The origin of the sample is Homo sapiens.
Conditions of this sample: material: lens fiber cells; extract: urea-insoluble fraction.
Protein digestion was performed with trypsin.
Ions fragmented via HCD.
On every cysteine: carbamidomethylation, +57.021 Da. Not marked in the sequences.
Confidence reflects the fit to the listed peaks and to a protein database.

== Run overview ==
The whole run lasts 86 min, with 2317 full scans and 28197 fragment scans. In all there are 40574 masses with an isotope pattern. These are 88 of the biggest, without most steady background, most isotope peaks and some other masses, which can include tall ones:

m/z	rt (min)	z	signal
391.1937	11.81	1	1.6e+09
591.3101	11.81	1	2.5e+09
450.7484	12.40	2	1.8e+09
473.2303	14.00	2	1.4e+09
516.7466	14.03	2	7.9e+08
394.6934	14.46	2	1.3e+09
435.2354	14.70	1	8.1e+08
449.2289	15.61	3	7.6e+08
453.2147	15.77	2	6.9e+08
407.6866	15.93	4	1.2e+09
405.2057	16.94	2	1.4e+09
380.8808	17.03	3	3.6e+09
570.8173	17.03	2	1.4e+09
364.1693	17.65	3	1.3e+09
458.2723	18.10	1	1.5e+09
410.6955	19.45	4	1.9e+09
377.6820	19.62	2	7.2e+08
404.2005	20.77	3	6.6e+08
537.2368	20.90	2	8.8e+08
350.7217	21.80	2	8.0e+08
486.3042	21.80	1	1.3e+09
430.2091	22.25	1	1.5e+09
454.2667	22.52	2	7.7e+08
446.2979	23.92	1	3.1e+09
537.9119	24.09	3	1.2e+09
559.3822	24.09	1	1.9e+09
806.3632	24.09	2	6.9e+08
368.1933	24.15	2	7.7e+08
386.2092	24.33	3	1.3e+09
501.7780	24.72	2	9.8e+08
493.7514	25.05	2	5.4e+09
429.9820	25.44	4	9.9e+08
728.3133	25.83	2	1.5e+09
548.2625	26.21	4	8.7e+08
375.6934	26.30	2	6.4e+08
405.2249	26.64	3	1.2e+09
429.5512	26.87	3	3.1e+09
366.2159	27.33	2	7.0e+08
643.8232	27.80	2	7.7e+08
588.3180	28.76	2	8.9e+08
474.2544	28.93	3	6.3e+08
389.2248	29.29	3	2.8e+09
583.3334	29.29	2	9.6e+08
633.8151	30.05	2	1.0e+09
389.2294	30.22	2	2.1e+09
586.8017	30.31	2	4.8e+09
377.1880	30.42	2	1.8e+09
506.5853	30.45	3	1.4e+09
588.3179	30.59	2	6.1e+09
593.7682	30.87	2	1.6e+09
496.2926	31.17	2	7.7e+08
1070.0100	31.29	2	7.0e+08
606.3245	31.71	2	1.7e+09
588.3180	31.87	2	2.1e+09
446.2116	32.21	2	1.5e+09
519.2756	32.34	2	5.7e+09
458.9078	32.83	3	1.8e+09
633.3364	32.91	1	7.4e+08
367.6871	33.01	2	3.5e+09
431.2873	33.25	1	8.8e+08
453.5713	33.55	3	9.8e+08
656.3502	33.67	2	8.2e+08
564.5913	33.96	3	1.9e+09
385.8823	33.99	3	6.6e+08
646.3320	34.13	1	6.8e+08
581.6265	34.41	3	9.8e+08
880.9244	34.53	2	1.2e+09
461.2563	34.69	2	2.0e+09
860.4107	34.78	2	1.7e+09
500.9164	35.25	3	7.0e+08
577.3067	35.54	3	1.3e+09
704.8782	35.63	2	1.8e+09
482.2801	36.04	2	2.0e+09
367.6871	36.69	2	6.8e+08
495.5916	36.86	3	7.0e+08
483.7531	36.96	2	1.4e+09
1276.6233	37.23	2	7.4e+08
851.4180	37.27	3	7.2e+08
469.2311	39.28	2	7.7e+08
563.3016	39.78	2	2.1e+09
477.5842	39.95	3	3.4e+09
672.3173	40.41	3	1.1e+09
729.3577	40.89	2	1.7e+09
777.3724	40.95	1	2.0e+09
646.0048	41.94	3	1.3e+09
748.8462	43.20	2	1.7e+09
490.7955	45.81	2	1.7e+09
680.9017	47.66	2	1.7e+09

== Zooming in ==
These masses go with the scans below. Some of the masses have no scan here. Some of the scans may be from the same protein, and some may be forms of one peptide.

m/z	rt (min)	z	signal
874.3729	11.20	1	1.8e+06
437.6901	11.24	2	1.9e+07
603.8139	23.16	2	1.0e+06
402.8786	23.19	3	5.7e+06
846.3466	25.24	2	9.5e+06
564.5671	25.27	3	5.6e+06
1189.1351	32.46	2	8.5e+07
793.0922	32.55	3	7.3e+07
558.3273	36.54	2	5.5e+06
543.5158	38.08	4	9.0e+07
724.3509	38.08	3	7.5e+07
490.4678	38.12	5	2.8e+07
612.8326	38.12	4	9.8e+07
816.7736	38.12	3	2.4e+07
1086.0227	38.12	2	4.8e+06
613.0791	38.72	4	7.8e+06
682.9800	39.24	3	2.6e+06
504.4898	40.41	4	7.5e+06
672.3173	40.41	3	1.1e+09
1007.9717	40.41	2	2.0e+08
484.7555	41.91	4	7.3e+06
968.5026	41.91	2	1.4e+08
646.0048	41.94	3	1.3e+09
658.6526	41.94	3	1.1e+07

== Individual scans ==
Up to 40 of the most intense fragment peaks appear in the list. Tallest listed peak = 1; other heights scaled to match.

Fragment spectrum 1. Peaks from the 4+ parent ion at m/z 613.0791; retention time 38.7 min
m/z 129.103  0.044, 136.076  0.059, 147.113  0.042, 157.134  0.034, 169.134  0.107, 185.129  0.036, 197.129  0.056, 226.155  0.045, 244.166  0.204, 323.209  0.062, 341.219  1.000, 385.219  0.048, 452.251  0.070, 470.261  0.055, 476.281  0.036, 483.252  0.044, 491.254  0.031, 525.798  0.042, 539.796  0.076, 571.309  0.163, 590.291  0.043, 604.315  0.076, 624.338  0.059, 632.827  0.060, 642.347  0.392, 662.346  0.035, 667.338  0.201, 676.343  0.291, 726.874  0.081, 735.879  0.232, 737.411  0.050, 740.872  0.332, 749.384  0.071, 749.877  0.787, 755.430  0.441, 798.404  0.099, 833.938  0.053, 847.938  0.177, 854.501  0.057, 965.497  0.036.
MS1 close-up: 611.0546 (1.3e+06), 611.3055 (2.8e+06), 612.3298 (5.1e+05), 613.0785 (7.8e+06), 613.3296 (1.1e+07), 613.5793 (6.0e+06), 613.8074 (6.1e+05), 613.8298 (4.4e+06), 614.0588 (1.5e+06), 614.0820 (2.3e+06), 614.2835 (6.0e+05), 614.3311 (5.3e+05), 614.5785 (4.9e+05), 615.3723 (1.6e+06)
Explained peaks: y1-H2O (129.103); y1 (147.113); int. LA-CO (157.134); int. PV-CO (169.134); int. LA (185.129); int. PV (197.129); y2-H2O (226.155); y2 (244.166); y3-H2O (323.209); y3 (341.219); b3 (385.219); y4-H2O (452.251); y4 (470.261); y9++ (476.281); b7++ (483.252); b8++ (539.796); y5 (571.309); b9++ (604.315); b10++ (632.827); b11-H2O++ (667.338); b11++ (676.343); b12-H2O++ (740.872); b12++ (749.877); y7 (755.430); b13++ (798.404); b14++ (847.938); y8 (854.501); b7 (965.497)
Best candidate: LRDKQ(deam)WHLEGSFPVLATEPPK
Est. probability: 90%
Source protein: Beta-crystallin B1 (CRYBB1, P53674)

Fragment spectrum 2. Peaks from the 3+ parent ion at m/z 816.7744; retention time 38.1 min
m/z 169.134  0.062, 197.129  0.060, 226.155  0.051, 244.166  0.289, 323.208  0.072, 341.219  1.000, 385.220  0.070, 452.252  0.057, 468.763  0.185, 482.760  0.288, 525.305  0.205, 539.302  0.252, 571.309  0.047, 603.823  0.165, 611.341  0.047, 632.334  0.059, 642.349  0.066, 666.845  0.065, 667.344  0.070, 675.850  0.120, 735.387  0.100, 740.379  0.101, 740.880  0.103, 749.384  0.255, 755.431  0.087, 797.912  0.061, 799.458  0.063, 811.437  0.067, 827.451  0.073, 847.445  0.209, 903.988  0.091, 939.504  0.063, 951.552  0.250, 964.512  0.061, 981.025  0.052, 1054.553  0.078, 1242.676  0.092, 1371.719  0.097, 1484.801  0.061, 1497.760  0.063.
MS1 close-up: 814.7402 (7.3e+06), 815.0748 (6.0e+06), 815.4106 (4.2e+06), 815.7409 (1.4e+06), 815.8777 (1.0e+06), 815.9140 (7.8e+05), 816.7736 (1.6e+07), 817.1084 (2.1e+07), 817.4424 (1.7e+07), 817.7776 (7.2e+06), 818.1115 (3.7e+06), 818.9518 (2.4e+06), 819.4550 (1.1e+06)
Relative to scan 1, this peptide measures about 0.99 Da lighter. The peaks in common include scan 1's b3, y2, y3, y5 and y7. Shifted by that mass, divided by the ion's charge: scan 1's b7 to 964.512, b7++ to 482.760, b8++ to 539.302, b9++ to 603.823, b10++ to 632.334.
Explained peaks: int. PV-CO (169.134); int. PV (197.129); y2-H2O (226.155); y2 (244.166); y3-H2O (323.208); y3 (341.219); b3 (385.220); y4-H2O (452.252); b7++ (482.760); b8++ (539.302); y5 (571.309); b9++ (603.823); int. PVLATE (611.341); b10++ (632.334); y6 (642.349); b11-H2O++ (666.845); b11-H2O++ M+1 (667.344); b11++ (675.850); b12-H2O++ (740.379); b12-H2O++ M+1 (740.880); b12++ (749.384); y7 (755.431); b13++ (797.912); a6 (799.458); y15++ (811.437); b6 (827.451); b14++ (847.445); b15++ (903.988); b16++ (939.504); y9 (951.552); b7 (964.512); b17-H2O++ (981.025); b18++ (1054.553); y12 (1242.676); y13 (1371.719); y14 (1484.801); b12 (1497.760)
Best candidate: LRDKQWHLEGSFPVLATEPPK
Est. probability: 99%
Source protein: Beta-crystallin B1 (CRYBB1, P53674)

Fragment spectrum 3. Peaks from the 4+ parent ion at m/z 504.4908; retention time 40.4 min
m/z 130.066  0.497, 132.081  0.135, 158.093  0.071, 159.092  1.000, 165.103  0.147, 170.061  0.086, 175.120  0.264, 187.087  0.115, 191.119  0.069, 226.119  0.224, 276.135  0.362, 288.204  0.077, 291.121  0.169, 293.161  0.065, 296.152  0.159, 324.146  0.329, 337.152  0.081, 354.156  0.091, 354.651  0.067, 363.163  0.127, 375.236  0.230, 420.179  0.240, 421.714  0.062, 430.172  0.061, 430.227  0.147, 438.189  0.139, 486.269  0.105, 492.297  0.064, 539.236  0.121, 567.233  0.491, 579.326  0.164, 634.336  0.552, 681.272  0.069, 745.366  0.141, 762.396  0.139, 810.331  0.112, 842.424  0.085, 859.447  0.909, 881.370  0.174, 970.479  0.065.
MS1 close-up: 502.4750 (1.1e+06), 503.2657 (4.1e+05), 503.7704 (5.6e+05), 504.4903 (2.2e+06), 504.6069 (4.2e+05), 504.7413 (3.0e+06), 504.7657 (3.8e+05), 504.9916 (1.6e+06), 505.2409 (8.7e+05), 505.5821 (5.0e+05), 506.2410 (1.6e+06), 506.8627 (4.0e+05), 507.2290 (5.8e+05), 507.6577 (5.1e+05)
Explained peaks: y1-NH3 (158.093); imm(W) (159.092); y1 (175.120); int. QP (226.119); int. FQ (276.135); y2 (288.204); a2 (296.152); b2 (324.146); y3 (375.236); b3-H2O (420.179); y7-NH3++ (421.714); int. WNE (430.172); y7++ (430.227); b3 (438.189); y4-NH3 (486.269); a4 (539.236); b4 (567.233); y5 (634.336); y6-NH3 (745.366); y6 (762.396); b6 (810.331); y7-NH3 (842.424); y7 (859.447); b7 (881.370); y8-NH3 (970.479)
Best candidate: HWNEWGAFQPQMQSLR
Est. probability: 99%
Source protein: Beta-crystallin B1 (CRYBB1, P53674)

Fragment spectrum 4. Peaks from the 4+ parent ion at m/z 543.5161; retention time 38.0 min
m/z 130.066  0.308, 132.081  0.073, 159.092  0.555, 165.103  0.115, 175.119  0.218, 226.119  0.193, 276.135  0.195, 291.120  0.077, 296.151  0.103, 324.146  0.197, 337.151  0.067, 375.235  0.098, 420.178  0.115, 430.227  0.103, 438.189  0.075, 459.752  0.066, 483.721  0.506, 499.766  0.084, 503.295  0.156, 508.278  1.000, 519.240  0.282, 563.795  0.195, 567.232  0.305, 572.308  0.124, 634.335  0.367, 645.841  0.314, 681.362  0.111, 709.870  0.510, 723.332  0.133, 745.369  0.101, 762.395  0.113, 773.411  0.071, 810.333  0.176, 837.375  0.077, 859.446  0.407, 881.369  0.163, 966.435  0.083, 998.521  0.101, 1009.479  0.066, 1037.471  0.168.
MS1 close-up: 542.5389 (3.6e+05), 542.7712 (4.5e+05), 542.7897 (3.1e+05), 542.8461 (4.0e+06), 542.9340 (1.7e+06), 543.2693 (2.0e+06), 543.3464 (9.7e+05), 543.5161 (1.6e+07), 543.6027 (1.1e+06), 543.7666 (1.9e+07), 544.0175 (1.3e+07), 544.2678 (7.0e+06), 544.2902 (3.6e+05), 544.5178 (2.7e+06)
Compared with scan 3, the neutral mass is about 156.10 Da heavier. Shared peaks include scan 3's b2, b3, b4, b6, b7 and y1. Moved by the same mass, divided by the ion's charge: scan 3's y7++ to 508.278 (y8++ here).
Explained peaks: imm(W) (159.092); y1 (175.119); int. QP (226.119); int. FQ (276.135); a2 (296.151); b2 (324.146); b3-H2O (420.178); b3 (438.189); y7++ (459.752); y8-NH3++ (499.766); y8++ (508.278); y9-NH3++ (563.795); b4 (567.232); y9++ (572.308); y10++ (645.841); y11++ (681.362); y12++ (709.870); y6-NH3 (773.411); b6 (810.333); b7 (881.369); y8-NH3 (998.521)
Best candidate: HWNEWGAFQPQMQSLRR
Est. probability: 99%
Source protein: Beta-crystallin B1 (CRYBB1, P53674)

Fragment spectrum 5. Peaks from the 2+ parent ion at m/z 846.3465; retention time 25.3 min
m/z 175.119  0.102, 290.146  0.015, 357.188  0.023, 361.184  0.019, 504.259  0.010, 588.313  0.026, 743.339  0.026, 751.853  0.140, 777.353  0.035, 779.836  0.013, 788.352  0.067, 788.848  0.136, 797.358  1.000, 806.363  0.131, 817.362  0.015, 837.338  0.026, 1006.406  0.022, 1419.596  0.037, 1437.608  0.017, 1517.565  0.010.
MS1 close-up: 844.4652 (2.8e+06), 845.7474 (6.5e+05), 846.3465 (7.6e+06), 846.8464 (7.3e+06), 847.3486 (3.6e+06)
Explained peaks: y1 (175.119); y2 (290.146); b3 (357.188); y3 (361.184); b4 (504.259); y5 (588.313); b7 (777.353); precursor-H3PO4++ (797.358); y7-H3PO4 (817.362); precursor-H2O++ (837.338); b9-H3PO4 (1006.406); b13-H3PO4 (1419.596); y13-H3PO4 (1437.608); b13 (1517.565)
Best candidate: RAEFSGECS(ph)NLADR
Est. probability: 98%
Source protein: Beta-crystallin B1 (CRYBB1, P53674)

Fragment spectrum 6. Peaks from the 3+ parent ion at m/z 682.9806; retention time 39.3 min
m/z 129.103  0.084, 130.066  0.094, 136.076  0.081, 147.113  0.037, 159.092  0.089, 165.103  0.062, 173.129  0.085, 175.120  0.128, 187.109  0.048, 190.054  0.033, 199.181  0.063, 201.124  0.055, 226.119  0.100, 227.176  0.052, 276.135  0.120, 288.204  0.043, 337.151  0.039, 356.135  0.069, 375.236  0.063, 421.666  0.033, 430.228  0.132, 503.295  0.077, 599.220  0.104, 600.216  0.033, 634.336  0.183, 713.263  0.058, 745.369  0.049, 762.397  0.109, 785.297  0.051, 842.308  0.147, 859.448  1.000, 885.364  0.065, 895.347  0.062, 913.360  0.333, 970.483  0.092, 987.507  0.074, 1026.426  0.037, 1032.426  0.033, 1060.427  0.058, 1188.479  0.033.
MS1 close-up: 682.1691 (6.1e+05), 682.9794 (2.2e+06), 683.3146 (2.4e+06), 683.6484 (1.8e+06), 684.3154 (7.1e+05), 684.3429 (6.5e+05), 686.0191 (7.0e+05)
Compared with scan 3, this peptide measures about 31.99 Da heavier. Recurring here: scan 3's y1, y2, y3, y5, y6, y7 and y7++. Moved by the same mass: scan 3's b2 to 356.135, b4 to 599.220, b7 to 913.360.
Explained peaks: imm(W) (159.092); int. SL-CO (173.129); y1 (175.120); int. SL (201.124); int. QP (226.119); int. FQ (276.135); y2 (288.204); b2 (356.135); y3 (375.236); b6++ (421.666); y7++ (430.228); y4 (503.295); b4 (599.220); y5 (634.336); y6-NH3 (745.369); y6 (762.397); b5 (785.297); y7 (859.448); a7 (885.364); b7-H2O (895.347); b7 (913.360); y8-NH3 (970.483); y8 (987.507); b8 (1060.427); b9 (1188.479)
Best candidate: HW(diox)NEWGAFQPQMQSLR
Est. probability: 90%
Source protein: Beta-crystallin B1 (CRYBB1, P53674)

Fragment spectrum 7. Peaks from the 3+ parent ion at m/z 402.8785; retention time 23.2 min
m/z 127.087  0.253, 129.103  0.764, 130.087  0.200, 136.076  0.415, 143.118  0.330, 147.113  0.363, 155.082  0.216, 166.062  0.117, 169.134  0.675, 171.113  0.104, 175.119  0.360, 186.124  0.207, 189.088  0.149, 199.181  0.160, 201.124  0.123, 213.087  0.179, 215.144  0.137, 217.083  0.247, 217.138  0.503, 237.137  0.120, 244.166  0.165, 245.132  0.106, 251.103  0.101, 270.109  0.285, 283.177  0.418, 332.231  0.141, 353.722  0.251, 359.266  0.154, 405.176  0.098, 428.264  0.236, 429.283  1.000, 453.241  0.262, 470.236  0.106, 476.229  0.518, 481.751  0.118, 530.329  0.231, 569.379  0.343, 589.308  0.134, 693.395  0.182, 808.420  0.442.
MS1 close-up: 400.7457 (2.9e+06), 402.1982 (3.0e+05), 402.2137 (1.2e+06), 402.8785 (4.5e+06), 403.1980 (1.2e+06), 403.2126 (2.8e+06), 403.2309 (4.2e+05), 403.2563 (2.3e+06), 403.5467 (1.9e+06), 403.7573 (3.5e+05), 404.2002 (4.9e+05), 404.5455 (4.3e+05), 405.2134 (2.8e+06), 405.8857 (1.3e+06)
Explained peaks: y1-H2O (129.103); y1-NH3 (130.087); imm(Y) (136.076); y1 (147.113); y4++ (215.144); a2 (217.138); b2 (245.132); int. GPN(deam) (270.109); int. PGK (283.177); y3 (332.231); y4 (429.283); y8++ (453.241); y9++ (481.751); y5 (530.329); y6 (693.395); y7 (808.420)
Best candidate: IMGPN(deam)YTPGKK
Est. probability: 99%
Source protein: Elongation factor 2 (EEF2, P13639)

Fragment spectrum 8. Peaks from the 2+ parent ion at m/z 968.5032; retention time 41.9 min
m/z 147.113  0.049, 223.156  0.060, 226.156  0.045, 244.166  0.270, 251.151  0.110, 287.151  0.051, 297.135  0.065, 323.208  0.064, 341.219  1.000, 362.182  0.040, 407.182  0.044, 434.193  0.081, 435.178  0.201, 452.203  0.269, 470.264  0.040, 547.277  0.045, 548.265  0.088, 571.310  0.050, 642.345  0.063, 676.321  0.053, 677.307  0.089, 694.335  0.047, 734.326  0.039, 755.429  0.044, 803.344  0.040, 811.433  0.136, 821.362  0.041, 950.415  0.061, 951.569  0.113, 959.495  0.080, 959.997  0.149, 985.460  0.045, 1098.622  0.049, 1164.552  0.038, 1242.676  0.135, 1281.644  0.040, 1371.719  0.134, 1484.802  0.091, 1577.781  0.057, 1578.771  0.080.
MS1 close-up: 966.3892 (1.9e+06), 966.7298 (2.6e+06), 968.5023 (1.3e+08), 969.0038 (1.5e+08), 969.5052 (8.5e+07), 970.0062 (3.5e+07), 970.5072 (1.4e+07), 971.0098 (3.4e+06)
Against scan 2, this peptide measures about 512.31 Da lighter. Recurring here: scan 2's y3, y5, y6, y7, y12, y13, y14 and y15++. Shifted by that mass: that scan's b7 to 452.203 (b3 here), b12 to 985.460 (b8 here).
Explained peaks: y1 (147.113); int. HL-CO (223.156); y2-H2O (226.156); y2 (244.166); int. HL (251.151); a2 (287.151); b2-H2O (297.135); y3-H2O (323.208); y3 (341.219); b3-H2O (434.193); b3-NH3 (435.178); b3 (452.203); y4 (470.264); b4-H2O (547.277); b4-NH3 (548.265); y5 (571.310); y6 (642.345); b5-H2O (676.321); b5-NH3 (677.307); b5 (694.335); b6-NH3 (734.326); y7 (755.429); y15++ (811.433); b7-NH3 (821.362); precursor-H2O++ (959.495); precursor-NH3++ (959.997); b8 (985.460); y10 (1098.622); b10-NH3 (1164.552); y12 (1242.676); y13 (1371.719); y14 (1484.802); b14-H2O (1577.781); b14-NH3 (1578.771)
Best candidate: QWHLEGSFPVLATEPPK
Est. probability: 99%
Source protein: Beta-crystallin B1 (CRYBB1, P53674)

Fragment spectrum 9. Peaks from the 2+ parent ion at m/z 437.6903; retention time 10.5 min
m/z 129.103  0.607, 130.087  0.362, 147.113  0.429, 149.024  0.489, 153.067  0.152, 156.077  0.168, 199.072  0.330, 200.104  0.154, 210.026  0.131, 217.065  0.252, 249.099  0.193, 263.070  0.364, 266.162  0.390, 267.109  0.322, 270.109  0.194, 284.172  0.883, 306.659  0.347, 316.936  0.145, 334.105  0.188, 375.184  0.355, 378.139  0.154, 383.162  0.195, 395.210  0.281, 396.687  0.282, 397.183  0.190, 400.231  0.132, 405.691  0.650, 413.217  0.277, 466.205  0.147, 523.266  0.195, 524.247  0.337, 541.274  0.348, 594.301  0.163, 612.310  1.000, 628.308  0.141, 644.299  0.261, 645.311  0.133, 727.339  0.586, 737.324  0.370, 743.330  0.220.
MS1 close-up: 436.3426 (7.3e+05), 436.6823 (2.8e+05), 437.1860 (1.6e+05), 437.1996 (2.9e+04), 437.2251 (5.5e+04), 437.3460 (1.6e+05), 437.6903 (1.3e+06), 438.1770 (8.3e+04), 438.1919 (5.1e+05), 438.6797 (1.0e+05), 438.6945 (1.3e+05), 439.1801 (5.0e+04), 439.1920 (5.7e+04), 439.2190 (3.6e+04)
Explained peaks: y1-H2O (129.103); y1-NH3 (130.087); y1 (147.113); b2-CH4SO (199.072); int. AQ (200.104); int. EH-H2O (249.099); b2 (263.070); y2-H2O (266.162); int. EH (267.109); b3-CH4SO (270.109); y2 (284.172); y5++ (306.659); b3 (334.105); precursor-CH4SO++ (405.691); y3 (413.217); int. AQEH (466.205); y4-H2O (523.266); y4-NH3 (524.247); y4 (541.274); y5-H2O (594.301); y5 (612.310); y6 (727.339)
Best candidate: M(ox)DAQEHK
Est. probability: 99%
Source protein: Beta-crystallin B1 (CRYBB1, P53674)

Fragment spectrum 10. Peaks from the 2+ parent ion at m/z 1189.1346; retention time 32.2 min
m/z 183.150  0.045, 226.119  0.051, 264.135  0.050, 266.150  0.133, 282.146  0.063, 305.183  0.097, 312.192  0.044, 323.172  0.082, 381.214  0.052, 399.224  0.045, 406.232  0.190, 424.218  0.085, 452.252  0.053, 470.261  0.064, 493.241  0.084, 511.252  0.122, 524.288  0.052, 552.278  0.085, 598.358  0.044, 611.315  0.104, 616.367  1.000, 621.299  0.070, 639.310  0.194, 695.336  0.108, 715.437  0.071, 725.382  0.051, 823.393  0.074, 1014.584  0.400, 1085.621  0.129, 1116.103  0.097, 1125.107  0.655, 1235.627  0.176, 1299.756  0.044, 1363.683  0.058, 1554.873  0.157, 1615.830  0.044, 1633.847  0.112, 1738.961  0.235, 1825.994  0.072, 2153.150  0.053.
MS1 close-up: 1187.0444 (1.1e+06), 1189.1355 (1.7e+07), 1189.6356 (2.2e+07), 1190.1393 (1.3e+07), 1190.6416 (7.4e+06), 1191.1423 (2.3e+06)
Explained peaks: b3 (226.119); int. PSP-H2O (264.135); int. APP (266.150); int. PSP (282.146); y3 (305.183); int. PIT (312.192); b4 (323.172); int. PTTV (399.224); y4 (406.232); int. PPAGT (424.218); int. PGTTL (470.261); int. PPAGTS (511.252); b7 (552.278); y6-H2O (598.358); a8 (611.315); y6 (616.367); b8-H2O (621.299); b8 (639.310); y7 (715.437); b10 (823.393); y10 (1014.584); y11 (1085.621); y24-H2O++ (1116.103); y24++ (1125.107); y13 (1299.756); b16 (1363.683); y16 (1554.873); y18 (1738.961); y19 (1825.994)
Best candidate: GAPPAGTSPSPGTTLAPTTVPITSAK
Est. probability: 99%
Source protein: Beta-crystallin B1 (CRYBB1, P53674)

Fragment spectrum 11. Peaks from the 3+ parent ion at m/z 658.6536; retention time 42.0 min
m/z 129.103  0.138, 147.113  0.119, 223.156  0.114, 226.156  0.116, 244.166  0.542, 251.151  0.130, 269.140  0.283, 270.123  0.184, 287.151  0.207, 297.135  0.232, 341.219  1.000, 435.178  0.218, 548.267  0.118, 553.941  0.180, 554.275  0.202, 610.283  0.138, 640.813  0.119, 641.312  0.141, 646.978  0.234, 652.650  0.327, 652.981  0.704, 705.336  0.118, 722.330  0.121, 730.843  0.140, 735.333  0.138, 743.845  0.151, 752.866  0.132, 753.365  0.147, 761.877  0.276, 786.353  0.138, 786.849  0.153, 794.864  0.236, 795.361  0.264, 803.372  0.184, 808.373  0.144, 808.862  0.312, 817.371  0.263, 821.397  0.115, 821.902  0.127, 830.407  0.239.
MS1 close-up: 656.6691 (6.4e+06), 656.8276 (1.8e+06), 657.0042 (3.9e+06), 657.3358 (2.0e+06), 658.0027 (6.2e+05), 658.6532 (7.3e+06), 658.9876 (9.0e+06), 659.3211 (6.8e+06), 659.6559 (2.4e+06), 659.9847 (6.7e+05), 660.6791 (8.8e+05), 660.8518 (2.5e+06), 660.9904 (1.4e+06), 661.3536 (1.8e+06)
Explained peaks: y1-H2O (129.103); y1 (147.113); int. HL-CO (223.156); y2-H2O (226.156); y2 (244.166); int. HL (251.151); a2 (287.151); b2-H2O (297.135); y3 (341.219); b3-NH3 (435.178); b4-NH3 (548.267); y15+++ (553.941); y15+++ M+1 (554.275); precursor-H2O+++ (652.650); precursor-NH3+++ (652.981); y13++ (705.336); b13-H2O++ (743.845); y14-H2O++ (752.866); y14-NH3++ (753.365); y14++ (761.877); b14-H2O++ (808.373); b14-NH3++ (808.862); b14++ (817.371); y15-H2O++ (821.397); y15-NH3++ (821.902); y15++ (830.407)
Best candidate: QWHLEGSFPVLATEPPK plus a calcium ion in place of two protons (+37.947 Da), site not determined
Est. probability: 40%
Alternative assignments: something unlisted (60%)
Source protein: Beta-crystallin B1 (CRYBB1, P53674), if the peptide is right

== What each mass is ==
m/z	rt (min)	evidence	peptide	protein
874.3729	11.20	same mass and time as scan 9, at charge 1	M(ox)DAQEHK	CRYBB1
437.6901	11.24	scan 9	M(ox)DAQEHK	CRYBB1
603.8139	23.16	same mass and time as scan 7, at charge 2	IMGPN(deam)YTPGKK	EEF2
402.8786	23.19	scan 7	IMGPN(deam)YTPGKK	EEF2
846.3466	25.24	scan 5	RAEFSGECS(ph)NLADR	CRYBB1
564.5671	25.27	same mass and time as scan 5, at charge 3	RAEFSGECS(ph)NLADR	CRYBB1
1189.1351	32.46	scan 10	GAPPAGTSPSPGTTLAPTTVPITSAK	CRYBB1
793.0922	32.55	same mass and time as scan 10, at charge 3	GAPPAGTSPSPGTTLAPTTVPITSAK	CRYBB1
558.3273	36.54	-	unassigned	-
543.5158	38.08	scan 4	HWNEWGAFQPQMQSLRR	CRYBB1
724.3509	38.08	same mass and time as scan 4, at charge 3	HWNEWGAFQPQMQSLRR	CRYBB1
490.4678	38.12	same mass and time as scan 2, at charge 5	LRDKQWHLEGSFPVLATEPPK	CRYBB1
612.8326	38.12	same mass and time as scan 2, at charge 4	LRDKQWHLEGSFPVLATEPPK	CRYBB1
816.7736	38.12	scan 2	LRDKQWHLEGSFPVLATEPPK	CRYBB1
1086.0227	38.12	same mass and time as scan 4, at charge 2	HWNEWGAFQPQMQSLRR	CRYBB1
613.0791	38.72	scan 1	LRDKQ(deam)WHLEGSFPVLATEPPK	CRYBB1
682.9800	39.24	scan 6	HW(diox)NEWGAFQPQMQSLR	CRYBB1
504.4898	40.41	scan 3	HWNEWGAFQPQMQSLR	CRYBB1
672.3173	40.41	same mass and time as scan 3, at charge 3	HWNEWGAFQPQMQSLR	CRYBB1
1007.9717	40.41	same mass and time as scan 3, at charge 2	HWNEWGAFQPQMQSLR	CRYBB1
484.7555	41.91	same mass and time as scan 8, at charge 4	QWHLEGSFPVLATEPPK	CRYBB1
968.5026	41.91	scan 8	QWHLEGSFPVLATEPPK	CRYBB1
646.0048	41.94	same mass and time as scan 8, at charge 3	QWHLEGSFPVLATEPPK	CRYBB1
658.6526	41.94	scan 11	QWHLEGSFPVLATEPPK and a calcium ion in place of two protons (+37.947 Da), position not fixed by the fragments (only a guess)	CRYBB1, if the peptide is right

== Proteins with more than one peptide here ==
- Scans 1, 2, 3, 4, 5, 6, 8, 9 and 10: 7 peptides of Beta-crystallin B1 (CRYBB1, P53674). These scans cover residues 25-50, 73-86, 144-150 and 215-252 of its 252 residues. Scan 11 may belong here too.